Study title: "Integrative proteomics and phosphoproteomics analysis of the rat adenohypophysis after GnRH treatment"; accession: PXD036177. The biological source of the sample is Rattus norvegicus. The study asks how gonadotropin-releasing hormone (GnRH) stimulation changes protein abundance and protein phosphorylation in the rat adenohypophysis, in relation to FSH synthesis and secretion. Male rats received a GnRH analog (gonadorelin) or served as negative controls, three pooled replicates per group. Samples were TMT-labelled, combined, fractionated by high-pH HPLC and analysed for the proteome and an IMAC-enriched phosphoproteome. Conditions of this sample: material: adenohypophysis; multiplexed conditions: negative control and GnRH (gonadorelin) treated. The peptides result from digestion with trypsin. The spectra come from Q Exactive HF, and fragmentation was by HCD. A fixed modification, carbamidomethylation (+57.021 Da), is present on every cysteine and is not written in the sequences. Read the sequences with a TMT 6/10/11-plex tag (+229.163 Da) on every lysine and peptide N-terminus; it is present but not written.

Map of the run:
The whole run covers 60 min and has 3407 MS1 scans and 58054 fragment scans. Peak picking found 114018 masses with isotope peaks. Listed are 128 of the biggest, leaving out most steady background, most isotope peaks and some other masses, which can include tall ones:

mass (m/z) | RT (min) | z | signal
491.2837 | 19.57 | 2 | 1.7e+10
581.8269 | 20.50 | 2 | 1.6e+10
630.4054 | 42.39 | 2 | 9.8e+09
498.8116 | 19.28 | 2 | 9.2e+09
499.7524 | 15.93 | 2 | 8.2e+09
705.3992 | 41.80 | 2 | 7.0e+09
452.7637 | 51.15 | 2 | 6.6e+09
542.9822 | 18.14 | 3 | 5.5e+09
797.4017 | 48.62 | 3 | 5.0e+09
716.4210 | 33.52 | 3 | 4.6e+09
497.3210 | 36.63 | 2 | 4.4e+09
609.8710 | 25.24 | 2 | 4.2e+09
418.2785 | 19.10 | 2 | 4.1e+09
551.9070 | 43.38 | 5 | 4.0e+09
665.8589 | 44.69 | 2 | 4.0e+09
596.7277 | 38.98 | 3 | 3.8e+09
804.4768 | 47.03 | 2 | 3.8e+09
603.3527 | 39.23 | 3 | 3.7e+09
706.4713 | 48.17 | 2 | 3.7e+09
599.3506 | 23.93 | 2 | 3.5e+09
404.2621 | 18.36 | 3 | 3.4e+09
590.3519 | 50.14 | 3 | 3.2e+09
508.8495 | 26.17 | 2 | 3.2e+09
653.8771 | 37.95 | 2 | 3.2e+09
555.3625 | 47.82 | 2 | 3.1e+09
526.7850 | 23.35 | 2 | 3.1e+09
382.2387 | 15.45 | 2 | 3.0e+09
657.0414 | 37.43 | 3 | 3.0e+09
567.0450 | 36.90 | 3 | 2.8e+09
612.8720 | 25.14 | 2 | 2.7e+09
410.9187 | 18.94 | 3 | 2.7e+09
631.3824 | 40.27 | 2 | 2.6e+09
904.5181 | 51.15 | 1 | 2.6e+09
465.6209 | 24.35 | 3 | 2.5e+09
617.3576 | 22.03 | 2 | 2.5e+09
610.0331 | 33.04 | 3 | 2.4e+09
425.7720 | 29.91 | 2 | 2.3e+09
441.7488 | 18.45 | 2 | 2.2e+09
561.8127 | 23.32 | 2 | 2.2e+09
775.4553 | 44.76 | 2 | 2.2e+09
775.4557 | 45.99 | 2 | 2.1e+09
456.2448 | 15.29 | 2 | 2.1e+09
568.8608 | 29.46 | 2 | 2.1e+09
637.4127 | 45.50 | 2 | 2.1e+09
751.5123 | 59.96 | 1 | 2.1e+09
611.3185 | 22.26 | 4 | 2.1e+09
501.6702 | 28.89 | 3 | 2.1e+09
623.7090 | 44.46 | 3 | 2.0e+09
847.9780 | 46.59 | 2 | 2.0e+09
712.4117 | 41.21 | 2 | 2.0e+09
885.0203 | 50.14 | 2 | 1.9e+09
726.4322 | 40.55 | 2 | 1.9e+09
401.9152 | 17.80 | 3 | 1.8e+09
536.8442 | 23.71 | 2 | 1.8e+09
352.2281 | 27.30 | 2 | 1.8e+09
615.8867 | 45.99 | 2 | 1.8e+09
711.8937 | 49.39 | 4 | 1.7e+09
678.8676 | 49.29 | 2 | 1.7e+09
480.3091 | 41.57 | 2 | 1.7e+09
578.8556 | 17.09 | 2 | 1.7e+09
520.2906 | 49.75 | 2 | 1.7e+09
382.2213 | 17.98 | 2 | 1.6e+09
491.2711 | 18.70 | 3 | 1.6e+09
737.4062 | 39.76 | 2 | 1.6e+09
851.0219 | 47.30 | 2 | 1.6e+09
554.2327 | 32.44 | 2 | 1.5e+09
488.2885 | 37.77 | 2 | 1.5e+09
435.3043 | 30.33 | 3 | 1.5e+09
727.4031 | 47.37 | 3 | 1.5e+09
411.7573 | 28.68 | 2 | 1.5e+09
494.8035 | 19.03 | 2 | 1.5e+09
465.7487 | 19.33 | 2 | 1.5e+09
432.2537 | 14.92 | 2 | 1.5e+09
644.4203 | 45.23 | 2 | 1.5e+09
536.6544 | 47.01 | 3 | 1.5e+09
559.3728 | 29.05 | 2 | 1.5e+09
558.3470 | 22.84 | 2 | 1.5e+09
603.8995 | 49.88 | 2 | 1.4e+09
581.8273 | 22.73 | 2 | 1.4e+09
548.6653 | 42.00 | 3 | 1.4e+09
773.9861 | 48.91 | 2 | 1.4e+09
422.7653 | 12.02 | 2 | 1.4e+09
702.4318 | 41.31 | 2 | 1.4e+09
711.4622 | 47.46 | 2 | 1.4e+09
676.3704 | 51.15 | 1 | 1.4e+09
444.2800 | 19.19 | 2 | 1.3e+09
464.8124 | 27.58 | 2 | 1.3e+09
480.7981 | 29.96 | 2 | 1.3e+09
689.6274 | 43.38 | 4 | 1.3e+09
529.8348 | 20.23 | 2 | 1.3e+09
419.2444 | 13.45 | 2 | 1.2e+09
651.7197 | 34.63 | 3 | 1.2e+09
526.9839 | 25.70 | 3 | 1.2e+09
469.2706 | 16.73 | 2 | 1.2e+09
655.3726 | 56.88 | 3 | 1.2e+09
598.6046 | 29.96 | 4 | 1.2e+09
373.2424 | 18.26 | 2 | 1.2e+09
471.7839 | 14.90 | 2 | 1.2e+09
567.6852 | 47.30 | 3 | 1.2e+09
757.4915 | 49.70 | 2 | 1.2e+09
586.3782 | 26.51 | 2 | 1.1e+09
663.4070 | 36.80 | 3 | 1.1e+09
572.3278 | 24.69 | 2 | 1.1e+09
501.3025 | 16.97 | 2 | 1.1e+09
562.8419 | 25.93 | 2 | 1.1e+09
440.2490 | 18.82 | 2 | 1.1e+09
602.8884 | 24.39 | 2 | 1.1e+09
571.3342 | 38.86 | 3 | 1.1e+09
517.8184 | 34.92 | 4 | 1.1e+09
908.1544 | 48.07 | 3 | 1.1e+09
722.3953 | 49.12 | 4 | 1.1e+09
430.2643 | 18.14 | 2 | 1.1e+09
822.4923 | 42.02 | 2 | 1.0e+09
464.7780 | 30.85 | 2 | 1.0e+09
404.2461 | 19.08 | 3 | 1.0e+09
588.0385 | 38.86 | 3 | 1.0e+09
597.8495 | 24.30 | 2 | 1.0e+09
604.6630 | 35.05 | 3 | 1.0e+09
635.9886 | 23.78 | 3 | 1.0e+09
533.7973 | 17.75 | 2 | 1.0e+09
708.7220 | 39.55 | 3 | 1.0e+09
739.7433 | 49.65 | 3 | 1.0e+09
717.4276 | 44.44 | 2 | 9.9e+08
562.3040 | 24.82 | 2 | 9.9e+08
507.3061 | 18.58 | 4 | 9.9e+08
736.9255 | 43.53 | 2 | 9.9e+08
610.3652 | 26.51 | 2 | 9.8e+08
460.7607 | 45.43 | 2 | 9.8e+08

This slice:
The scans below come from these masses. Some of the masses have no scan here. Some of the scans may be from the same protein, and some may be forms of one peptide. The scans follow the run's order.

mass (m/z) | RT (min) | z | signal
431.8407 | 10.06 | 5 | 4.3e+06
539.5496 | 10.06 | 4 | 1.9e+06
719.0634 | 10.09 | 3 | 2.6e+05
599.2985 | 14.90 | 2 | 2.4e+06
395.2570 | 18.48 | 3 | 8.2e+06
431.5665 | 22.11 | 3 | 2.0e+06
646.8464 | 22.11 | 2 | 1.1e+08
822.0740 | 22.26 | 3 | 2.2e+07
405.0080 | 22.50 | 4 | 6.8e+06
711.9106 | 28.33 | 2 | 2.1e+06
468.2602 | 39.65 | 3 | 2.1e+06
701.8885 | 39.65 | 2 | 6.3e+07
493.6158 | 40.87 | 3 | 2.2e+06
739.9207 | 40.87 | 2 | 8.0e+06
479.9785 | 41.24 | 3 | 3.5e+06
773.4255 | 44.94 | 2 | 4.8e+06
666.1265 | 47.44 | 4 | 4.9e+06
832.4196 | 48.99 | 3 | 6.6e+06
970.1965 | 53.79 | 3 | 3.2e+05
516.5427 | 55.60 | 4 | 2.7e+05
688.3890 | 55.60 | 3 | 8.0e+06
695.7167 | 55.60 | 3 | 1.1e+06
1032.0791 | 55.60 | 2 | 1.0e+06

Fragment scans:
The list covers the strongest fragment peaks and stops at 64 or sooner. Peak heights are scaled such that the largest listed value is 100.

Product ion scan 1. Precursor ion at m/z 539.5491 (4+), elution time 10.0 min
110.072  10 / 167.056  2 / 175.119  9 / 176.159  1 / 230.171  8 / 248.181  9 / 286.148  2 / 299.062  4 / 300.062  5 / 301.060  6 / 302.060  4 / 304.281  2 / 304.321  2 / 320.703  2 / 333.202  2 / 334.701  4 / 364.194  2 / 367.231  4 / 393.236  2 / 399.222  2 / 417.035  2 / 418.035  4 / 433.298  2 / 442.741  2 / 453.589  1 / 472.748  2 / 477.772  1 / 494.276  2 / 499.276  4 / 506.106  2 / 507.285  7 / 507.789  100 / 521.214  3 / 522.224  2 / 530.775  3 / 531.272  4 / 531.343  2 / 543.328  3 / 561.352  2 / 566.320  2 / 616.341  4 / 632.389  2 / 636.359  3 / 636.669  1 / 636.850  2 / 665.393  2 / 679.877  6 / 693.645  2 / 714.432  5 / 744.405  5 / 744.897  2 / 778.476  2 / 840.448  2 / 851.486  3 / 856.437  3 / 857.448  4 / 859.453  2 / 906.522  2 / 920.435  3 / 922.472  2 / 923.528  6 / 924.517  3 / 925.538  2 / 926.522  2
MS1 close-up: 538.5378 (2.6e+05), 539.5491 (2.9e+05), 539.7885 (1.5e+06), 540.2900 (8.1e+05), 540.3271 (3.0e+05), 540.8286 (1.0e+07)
Peak assignments: 175.12: y1, 859.45: y14++, 367.23: b1, 665.39: b4, 333.20: b4++, 778.48: b5, 906.52: b6, 926.52: b14++, 286.15: y2-H2O, 110.07: immonium H, 230.17: intact tag
Putative IDs:
#1 HANIIQLVEVFETQER (90%)

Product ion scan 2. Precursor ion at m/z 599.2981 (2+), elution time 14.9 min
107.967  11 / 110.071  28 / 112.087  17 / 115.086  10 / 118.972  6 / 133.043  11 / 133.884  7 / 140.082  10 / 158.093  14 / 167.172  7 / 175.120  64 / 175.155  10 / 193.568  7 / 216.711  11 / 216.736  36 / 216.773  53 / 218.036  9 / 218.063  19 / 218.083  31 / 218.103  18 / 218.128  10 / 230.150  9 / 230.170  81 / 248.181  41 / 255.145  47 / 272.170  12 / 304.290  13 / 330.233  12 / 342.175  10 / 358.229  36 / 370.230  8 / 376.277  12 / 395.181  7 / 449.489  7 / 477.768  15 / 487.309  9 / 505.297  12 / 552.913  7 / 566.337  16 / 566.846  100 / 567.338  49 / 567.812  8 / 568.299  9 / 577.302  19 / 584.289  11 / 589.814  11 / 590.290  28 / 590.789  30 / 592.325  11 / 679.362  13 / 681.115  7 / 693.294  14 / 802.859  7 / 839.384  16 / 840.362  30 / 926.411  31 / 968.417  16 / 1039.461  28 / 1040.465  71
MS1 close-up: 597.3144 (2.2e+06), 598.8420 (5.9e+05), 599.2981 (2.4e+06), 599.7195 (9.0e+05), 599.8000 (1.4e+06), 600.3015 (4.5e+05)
Peak assignments: 175.12: y1, 272.17: y2, 693.29: y6, 840.36: y7, 358.23: b1, 505.30: b2, 592.33: b3, 679.36: b4, 839.38: b5, 926.41: b6, 158.09: y1-NH3, 255.15: y2-NH3, 342.18: y3-NH3, 330.23: a1, 590.29: precursor-H2O++, 590.79: precursor-NH3++, 112.09: immonium R-NH3, 133.04: immonium C(cam), 230.17: intact tag
Putative IDs:
#1 QFSSCSPR (99%)

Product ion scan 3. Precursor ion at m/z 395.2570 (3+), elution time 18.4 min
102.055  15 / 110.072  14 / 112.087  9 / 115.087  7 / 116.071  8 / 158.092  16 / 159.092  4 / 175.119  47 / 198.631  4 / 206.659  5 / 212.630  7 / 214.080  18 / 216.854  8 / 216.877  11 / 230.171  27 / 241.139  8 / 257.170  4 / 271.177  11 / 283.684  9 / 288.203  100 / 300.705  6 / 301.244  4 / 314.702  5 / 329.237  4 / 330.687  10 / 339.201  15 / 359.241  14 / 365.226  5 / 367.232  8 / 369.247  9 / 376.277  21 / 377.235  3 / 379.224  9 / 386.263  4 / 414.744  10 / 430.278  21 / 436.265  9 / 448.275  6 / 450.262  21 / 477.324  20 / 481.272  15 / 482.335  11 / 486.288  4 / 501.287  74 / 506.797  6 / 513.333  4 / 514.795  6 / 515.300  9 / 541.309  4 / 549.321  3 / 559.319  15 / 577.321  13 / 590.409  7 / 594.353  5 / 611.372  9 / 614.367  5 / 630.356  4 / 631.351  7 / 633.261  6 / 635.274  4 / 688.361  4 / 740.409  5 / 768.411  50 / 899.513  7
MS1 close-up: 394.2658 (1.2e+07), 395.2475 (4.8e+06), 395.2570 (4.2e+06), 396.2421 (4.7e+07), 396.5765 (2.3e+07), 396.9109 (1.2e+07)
Peak assignments: 376.28: y1, 477.32: y2, 590.41: y3, 212.63: b2++, 481.27: b3, 241.14: b3++, 594.35: b4, 110.07: immonium H, 230.17: intact tag
Putative IDs:
#1 GHGIITK (90%)
Likely interfering peptide: RLEEAALR, 3+, precursor 396.24. Ions: 175.12: y1, 288.20: y2, 359.24: y3, 430.28: y4, 559.32: y5, 688.36: y6, 899.51: b6

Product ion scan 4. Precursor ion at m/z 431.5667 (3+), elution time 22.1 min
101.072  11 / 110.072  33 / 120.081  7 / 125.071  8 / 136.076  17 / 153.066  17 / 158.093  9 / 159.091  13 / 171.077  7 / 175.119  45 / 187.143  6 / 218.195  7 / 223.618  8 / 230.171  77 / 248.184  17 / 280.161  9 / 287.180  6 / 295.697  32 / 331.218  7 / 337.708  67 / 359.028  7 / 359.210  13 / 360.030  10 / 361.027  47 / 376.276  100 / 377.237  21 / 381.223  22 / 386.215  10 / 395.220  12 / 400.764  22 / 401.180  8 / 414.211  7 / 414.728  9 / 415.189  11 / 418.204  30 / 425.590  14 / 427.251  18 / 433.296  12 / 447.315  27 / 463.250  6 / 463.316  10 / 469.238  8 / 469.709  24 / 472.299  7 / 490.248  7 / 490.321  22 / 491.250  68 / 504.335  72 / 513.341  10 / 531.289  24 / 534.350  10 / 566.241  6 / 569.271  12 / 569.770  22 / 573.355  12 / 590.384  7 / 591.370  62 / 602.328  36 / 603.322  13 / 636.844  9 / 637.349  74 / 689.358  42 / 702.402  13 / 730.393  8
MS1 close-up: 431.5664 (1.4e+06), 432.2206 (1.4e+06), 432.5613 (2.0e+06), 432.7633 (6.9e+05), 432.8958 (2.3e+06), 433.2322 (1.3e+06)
Peak assignments: 175.12: y1, 418.20: y3, 531.29: y4, 602.33: y5, 689.36: y6, 491.25: b2, 158.09: y1-NH3, 401.18: y3-NH3, 427.25: b2-CH4SO, 463.25: a2, 101.07: immonium Q, 230.17: intact tag
Putative IDs:
#1 M(+15.99)NLSAIQDR (99%)

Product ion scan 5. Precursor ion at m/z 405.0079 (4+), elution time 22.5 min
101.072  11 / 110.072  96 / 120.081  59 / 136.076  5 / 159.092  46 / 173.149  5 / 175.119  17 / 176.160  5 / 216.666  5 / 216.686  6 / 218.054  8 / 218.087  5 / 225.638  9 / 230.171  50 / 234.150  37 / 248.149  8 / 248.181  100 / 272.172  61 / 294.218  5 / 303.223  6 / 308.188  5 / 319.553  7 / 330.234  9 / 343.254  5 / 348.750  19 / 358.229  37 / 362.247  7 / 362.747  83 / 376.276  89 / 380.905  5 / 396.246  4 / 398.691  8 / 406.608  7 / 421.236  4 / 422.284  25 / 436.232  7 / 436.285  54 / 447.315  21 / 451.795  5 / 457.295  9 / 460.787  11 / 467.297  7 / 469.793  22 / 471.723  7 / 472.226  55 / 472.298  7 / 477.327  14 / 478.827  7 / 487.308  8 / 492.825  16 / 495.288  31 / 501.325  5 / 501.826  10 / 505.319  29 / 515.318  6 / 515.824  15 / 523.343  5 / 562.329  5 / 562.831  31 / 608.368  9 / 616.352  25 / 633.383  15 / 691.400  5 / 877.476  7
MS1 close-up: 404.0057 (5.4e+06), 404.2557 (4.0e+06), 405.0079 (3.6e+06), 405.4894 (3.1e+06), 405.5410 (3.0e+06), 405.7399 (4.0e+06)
Peak assignments: 376.28: y1, 505.32: y2, 633.38: y3, 294.22: b1++, 362.75: b2++, 436.29: b3++, 492.83: b4++, 487.31: y2-H2O, 616.35: y3-NH3, 308.19: y3-H2O++, 101.07: immonium Q, 110.07: immonium H, 120.08: immonium F, 230.17: intact tag
Putative IDs:
#1 KHFLQEK (99%)

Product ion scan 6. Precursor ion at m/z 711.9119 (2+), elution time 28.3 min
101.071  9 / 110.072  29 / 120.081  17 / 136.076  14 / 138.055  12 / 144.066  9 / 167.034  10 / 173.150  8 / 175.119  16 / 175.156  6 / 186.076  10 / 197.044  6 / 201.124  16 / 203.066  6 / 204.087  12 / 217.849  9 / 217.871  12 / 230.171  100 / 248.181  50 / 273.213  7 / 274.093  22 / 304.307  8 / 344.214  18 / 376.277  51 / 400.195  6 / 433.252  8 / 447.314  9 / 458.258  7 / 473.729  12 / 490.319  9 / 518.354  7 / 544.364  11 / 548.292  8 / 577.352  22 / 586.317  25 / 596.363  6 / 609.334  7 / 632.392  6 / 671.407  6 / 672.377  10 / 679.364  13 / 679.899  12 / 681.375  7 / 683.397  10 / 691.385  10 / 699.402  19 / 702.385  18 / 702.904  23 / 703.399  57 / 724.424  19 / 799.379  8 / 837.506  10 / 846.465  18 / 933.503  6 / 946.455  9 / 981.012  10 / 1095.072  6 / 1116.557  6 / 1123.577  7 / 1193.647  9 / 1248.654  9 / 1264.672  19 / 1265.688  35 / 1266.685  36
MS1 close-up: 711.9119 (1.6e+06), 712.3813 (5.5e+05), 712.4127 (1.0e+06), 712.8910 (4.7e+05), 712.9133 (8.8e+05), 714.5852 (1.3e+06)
Peak assignments: 376.28: y1, 490.32: y2, 577.35: y3, 724.42: y4, 837.51: y5, 344.21: b1, 458.26: b2, 586.32: b3, 699.40: b4, 846.47: b5, 933.50: b6, 671.41: a4, 702.90: precursor-H2O++, 703.40: precursor-NH3++, 101.07: immonium Q, 120.08: immonium F, 230.17: intact tag
Putative IDs:
#1 NNQIFSNK (99%)

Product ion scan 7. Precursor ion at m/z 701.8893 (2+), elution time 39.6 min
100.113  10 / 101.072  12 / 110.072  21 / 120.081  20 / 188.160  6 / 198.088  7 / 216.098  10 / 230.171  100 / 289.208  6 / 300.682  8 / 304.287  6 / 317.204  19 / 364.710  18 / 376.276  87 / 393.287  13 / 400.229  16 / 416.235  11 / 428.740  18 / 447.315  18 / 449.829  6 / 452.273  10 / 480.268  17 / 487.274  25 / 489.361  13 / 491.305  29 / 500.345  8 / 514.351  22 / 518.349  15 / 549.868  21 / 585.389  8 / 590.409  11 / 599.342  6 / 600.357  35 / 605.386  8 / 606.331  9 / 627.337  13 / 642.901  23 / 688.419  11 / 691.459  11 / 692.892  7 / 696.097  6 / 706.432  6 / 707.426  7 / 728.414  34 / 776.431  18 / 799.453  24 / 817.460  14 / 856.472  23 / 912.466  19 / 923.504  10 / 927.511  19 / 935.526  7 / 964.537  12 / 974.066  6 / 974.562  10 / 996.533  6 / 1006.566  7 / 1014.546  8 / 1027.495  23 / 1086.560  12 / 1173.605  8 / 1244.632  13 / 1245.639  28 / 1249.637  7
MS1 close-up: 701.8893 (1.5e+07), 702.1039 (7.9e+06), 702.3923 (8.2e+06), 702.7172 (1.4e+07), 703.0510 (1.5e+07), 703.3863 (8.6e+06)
Peak assignments: 376.28: y1, 491.31: y2, 606.33: y3, 776.43: y5, 923.50: y6, 1086.56: y7, 317.20: b1, 480.27: b2, 627.34: b3, 912.47: b6, 1027.50: b7, 289.21: a1, 452.27: a2, 599.34: a3, 120.08: immonium F, 230.17: intact tag
Putative IDs:
#1 SYFGLDDK (99%)
Likely interfering peptide: KVVLEAADETTLK, 3+, precursor 702.10. Ions: 489.36: y2, 590.41: y3, 691.46: y4, 935.53: y6, 1006.57: y7

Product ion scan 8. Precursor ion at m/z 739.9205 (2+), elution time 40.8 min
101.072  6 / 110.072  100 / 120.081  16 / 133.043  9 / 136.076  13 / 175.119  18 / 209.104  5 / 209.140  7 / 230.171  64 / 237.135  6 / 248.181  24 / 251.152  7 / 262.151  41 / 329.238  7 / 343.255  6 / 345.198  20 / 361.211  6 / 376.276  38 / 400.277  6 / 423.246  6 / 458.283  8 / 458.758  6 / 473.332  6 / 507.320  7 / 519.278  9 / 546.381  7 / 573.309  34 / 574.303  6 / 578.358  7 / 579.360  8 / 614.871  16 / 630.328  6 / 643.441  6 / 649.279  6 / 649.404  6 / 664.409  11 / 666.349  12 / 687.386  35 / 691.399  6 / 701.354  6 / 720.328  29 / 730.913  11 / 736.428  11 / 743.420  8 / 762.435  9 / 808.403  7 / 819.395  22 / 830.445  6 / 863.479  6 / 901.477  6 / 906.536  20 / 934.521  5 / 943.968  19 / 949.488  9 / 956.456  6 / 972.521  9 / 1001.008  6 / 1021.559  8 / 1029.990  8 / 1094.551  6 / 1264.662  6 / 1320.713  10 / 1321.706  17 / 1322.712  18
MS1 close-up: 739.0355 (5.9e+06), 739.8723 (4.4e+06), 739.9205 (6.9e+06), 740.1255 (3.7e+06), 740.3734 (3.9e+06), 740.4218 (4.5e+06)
Peak assignments: 376.28: y1, 507.32: y2, 578.36: y3, 736.43: y5, 906.54: y7, 1021.56: y8, 345.20: b1, 458.28: b2, 573.31: b3, 630.33: b4, 743.42: b5, 830.45: b6, 901.48: b7, 972.52: b8, 730.91: precursor-H2O++, 230.17: intact tag
Putative IDs:
#1 DIDGLSAAMK (99%)

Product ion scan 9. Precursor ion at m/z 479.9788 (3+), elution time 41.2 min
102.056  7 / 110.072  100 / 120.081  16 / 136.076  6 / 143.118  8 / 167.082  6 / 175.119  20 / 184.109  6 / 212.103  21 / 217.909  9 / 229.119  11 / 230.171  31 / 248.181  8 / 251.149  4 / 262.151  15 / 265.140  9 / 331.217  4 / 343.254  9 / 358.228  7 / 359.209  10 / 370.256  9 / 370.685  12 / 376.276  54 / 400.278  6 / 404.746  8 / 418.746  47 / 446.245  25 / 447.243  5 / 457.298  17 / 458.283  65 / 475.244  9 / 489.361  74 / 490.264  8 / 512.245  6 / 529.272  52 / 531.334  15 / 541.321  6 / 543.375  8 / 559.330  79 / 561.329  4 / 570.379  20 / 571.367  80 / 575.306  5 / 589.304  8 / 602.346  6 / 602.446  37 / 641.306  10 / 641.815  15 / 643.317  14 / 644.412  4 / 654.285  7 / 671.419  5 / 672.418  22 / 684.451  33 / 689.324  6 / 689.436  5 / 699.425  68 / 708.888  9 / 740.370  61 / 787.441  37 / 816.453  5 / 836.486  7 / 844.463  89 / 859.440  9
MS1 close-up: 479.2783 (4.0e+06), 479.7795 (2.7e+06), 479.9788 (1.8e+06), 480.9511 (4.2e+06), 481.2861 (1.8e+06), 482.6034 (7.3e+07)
Peak assignments: 376.28: y1, 489.36: y2, 602.45: y3, 370.26: y4++, 358.23: b1, 457.30: b2, 570.38: b3, 699.43: b4, 836.49: b5, 418.75: b5++, 102.06: immonium E, 110.07: immonium H, 230.17: intact tag
Putative IDs:
#1 QVLEHLLK (99%)

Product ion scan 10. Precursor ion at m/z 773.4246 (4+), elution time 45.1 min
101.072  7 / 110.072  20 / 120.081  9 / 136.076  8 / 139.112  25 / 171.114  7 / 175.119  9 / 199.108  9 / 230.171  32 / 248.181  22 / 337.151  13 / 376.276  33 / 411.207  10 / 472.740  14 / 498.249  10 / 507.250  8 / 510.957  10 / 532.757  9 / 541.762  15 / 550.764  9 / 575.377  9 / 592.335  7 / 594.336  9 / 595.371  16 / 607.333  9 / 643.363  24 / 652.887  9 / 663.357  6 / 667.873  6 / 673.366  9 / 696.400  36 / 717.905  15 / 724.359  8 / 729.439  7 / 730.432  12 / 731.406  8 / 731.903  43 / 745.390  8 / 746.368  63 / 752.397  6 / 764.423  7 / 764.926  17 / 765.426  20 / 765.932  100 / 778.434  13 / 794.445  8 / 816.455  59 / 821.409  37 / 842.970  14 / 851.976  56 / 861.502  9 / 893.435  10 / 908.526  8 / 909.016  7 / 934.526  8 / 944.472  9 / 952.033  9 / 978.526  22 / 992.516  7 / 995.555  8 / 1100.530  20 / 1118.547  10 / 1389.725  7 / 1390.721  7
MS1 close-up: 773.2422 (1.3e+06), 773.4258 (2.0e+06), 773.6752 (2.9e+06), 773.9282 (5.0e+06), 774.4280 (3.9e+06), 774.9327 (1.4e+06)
Peak assignments: no assignments
Putative IDs: no peptide assigned

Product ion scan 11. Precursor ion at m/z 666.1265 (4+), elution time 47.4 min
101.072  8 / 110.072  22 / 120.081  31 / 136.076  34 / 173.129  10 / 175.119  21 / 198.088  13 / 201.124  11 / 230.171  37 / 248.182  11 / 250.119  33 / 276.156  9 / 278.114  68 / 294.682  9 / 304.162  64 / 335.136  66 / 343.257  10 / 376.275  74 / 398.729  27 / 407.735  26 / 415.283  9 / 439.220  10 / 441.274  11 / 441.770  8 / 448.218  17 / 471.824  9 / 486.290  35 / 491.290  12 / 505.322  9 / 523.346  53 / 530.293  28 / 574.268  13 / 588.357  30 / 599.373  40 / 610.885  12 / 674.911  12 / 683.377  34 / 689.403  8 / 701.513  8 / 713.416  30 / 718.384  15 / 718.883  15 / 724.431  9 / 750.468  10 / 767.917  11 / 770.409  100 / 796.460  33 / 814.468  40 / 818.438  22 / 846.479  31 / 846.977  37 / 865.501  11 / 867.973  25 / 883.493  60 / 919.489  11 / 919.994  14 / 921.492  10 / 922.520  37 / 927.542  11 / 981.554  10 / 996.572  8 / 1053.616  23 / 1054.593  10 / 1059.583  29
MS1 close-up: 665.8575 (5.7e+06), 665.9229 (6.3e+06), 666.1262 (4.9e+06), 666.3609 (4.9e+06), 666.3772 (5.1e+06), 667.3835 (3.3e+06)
Peak assignments: 376.28: y1, 523.35: y2, 750.47: y4, 865.50: y5, 922.52: y6, 1059.58: y7, 530.29: y7++, 718.38: y10++, 767.92: y11++, 818.44: y12++, 867.97: y13++, 486.29: b3, 599.37: b4, 713.42: b5, 814.47: b6, 927.54: b7, 796.46: b6-H2O, 101.07: immonium Q, 110.07: immonium H, 120.08: immonium F, 136.08: immonium Y, 230.17: intact tag, 718.88: y10++ M+1
Putative IDs:
#1 NAALNTIVTVYNVHGDQVFK (99%)

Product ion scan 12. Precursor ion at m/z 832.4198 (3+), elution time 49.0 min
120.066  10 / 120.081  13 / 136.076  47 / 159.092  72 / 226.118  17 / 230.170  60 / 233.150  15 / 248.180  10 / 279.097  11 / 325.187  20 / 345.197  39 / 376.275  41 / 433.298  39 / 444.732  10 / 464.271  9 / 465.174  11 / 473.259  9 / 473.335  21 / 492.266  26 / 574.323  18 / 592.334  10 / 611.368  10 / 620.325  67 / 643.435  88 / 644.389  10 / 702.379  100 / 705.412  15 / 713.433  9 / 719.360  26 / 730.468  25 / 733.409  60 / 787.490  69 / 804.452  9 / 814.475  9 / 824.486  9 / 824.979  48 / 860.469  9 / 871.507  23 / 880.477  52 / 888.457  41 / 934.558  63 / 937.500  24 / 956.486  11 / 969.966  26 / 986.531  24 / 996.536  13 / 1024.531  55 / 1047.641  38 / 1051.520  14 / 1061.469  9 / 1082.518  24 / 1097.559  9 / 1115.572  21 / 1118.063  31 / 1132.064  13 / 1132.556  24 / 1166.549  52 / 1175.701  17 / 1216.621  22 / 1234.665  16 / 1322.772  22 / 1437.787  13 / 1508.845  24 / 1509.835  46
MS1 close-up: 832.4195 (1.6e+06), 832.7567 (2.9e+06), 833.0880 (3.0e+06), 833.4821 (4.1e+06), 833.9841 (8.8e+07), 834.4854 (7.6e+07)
Peak assignments: 120.07: y1, 233.15: y2, 713.43: y6, 814.48: y7, 871.51: y8, 986.53: y9, 1115.57: y10, 1216.62: y11, 574.32: b3, 702.38: b4, 888.46: b5, 1051.52: b6, 1166.55: b7, 969.97: b14++, 1082.52: b16++, 1132.06: b17++, 1097.56: y10-H2O, 860.47: a5, 325.19: internal-PQV, 136.08: immonium Y, 159.09: immonium W, 230.17: intact tag
Putative IDs:
#1 GWTQWYDLTEDGTRPQVIT (99%)

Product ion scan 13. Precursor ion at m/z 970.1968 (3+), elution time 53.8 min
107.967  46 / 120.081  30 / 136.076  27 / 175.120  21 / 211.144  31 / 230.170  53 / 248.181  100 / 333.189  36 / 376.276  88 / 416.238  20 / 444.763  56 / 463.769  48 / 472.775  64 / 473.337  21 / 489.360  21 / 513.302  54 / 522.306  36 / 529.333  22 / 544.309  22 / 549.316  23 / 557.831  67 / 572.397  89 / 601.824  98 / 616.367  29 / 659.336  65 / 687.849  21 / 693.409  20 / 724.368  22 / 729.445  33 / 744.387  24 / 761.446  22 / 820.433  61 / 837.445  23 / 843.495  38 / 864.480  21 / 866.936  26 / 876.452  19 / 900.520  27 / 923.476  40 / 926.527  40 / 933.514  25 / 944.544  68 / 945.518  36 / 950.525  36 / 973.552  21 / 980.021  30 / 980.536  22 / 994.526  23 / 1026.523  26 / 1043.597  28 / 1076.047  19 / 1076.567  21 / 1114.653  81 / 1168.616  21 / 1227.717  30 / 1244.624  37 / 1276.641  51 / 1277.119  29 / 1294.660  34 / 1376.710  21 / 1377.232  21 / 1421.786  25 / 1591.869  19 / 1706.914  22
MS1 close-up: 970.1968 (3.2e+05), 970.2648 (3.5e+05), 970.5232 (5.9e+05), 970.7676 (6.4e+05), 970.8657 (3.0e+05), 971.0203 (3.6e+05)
Peak assignments: 175.12: y1, 333.19: y3, 724.37: y6, 837.45: y7, 950.53: y8, 1421.79: y13, 1706.91: y16, 416.24: b2, 444.76: b4++, 544.31: b6++, 601.82: b7++, 659.34: b8++, 687.85: b9++, 744.39: b10++, 866.94: b13++, 923.48: b14++, 980.02: b15++, 820.43: y7-NH3, 933.51: y8-NH3, 136.08: immonium Y, 230.17: intact tag
Putative IDs:
#1 ADKDQAN(+0.98)DGLSSALLILYLDSAR (98%)

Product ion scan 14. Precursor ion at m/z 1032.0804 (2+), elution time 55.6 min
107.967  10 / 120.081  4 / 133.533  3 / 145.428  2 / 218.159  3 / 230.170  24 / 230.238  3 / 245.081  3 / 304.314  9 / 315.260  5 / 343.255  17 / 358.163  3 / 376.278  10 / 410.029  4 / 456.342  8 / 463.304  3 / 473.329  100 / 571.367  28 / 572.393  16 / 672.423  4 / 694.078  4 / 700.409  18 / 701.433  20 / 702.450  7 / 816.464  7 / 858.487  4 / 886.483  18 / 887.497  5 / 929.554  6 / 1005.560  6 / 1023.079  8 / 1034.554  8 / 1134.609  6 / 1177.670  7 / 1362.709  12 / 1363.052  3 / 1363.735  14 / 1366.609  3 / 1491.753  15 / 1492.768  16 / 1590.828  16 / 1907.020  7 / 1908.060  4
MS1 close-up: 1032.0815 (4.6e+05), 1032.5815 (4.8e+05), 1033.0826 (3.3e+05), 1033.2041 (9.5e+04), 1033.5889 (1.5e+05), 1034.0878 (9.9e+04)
Peak assignments: 376.28: y1, 473.33: y2, 572.39: y3, 701.43: y4, 816.46: y5, 929.55: y6, 1177.67: y8, 1363.74: y9, 1492.77: y10, 343.26: b1, 456.34: b2, 571.37: b3, 700.41: b4, 886.48: b5, 1134.61: b7, 1362.71: b9, 1491.75: b10, 1590.83: b11, 315.26: a1, 1023.08: precursor-H2O++, 358.16: internal-LDE, 120.08: immonium F, 230.17: intact tag
Putative IDs:
#1 LLDEWFTLDEVPK (99%)

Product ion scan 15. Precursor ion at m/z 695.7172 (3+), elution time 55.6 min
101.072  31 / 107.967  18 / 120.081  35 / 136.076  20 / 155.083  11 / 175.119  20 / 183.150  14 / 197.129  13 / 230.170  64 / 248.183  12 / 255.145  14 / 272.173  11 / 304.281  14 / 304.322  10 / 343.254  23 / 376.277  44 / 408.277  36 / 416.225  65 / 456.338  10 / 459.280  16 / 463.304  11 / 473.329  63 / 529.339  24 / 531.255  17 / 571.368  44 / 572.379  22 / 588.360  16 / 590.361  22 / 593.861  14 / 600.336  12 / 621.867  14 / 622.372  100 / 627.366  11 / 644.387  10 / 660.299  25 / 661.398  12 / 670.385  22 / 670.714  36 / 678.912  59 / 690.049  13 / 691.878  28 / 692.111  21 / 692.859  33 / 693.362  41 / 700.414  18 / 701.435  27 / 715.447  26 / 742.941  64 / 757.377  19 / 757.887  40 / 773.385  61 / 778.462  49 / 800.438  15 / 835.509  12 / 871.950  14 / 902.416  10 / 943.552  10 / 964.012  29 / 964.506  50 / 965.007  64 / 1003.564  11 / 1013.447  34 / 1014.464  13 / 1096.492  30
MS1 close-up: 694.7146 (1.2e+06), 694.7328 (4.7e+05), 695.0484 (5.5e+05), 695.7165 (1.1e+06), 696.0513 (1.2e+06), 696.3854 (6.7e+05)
Relative to scan 14, this peptide measures about 21.98 Da heavier. Shared peaks include that scan's b1, b2, b3, b4, y1, y2 and y4.
Peak assignments: 376.28: y1, 473.33: y2, 701.44: y4, 600.34: y8++, 693.36: y9++, 757.89: y10++, 871.95: y12++, 343.25: b1, 456.34: b2, 571.37: b3, 700.41: b4, 690.05: precursor-NH3+++, 120.08: immonium F, 230.17: intact tag
Putative IDs:
#1 LLDEWFTLDEVPK, carrying a sodium ion in place of a proton (+21.982 Da) at an undetermined site (90%)

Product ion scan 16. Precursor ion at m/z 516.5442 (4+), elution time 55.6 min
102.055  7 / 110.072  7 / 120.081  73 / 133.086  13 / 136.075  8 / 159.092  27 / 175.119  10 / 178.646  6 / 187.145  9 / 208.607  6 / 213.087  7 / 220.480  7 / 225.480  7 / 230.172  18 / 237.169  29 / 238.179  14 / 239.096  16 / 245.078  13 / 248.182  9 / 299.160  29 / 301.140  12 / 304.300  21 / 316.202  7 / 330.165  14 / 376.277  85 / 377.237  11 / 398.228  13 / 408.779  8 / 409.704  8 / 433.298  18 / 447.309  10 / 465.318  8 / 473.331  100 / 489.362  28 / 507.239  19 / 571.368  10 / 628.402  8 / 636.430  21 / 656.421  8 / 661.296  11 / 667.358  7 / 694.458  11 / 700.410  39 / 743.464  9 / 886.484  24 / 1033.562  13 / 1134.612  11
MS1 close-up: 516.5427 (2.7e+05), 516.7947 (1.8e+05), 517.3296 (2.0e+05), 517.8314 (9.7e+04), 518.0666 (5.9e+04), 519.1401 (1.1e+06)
The same neutral mass as scan 14, at another charge and at about the same time. The peaks in common include scan 14's b3, b4, b5, b7, y1 and y2.
Peak assignments: 376.28: y1, 473.33: y2, 237.17: y2++, 571.37: b3, 700.41: b4, 886.48: b5, 1033.56: b6, 1134.61: b7, 245.08: internal-DE, 330.17: internal-TLD, 102.06: immonium E, 120.08: immonium F, 159.09: immonium W, 230.17: intact tag
Putative IDs:
#1 LLDEWFTLDEVPK (99%)

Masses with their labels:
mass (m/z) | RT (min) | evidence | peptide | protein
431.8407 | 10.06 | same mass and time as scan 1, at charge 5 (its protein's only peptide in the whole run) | HANIIQLVEVFETQER | Pskh1 (rests on one peptide)
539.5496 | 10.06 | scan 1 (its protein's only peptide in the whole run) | HANIIQLVEVFETQER | Pskh1 (rests on one peptide)
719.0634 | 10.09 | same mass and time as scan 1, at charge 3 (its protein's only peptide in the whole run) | HANIIQLVEVFETQER | Pskh1 (rests on one peptide)
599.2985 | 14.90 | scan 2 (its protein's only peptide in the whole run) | QFSSCSPR | Mast1 (rests on one peptide)
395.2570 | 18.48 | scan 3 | GHGIITK | Fbxo10
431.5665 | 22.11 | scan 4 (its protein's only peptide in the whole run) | M(+15.99)NLSAIQDR | Arl8b (rests on one peptide)
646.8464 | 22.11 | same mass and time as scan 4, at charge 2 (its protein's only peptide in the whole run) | M(+15.99)NLSAIQDR | Arl8b (rests on one peptide)
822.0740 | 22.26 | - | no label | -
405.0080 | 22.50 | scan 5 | KHFLQEK | Ifi47
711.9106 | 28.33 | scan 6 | NNQIFSNK | Fbxo10
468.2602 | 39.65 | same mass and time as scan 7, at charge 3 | SYFGLDDK | Ifi47
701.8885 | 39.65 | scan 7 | SYFGLDDK | Ifi47
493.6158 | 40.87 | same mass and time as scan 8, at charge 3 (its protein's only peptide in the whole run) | DIDGLSAAMK | Ccdc51 (rests on one peptide)
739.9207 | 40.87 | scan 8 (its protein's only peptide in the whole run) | DIDGLSAAMK | Ccdc51 (rests on one peptide)
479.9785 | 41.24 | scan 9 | QVLEHLLK | Snf8
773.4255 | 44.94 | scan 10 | no label | -
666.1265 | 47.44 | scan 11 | NAALNTIVTVYNVHGDQVFK | Ckap5
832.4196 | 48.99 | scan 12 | GWTQWYDLTEDGTRPQVIT | Esyt2
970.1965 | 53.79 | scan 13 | ADKDQAN(+0.98)DGLSSALLILYLDSAR | Esyt2
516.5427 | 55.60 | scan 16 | LLDEWFTLDEVPK | Esyt2
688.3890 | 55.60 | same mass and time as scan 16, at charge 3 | LLDEWFTLDEVPK | Esyt2
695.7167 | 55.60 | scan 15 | LLDEWFTLDEVPK + a sodium ion in place of a proton (+21.982 Da) (site open) | Esyt2
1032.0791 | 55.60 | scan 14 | LLDEWFTLDEVPK | Esyt2

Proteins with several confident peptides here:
- Scans 3 and 6: 2 peptides of F-box protein 10 (Fbxo10, A0ABK0LMG6). These scans cover residues 575-582 and 830-836 of its 982 residues.
- Scans 5 and 7: 2 peptides of Interferon gamma inducible protein, isoform CRA_a (Ifi47, A6HDU9). These scans cover residues 292-298 and 335-342 of its 432 residues.
- Scans 12, 13, 14, 15 and 16: 3 peptides of Extended synaptotagmin 2 (Esyt2, A0ABK0L8J3). These scans cover residues 408-420, 448-470 and 882-900 of its 900 residues.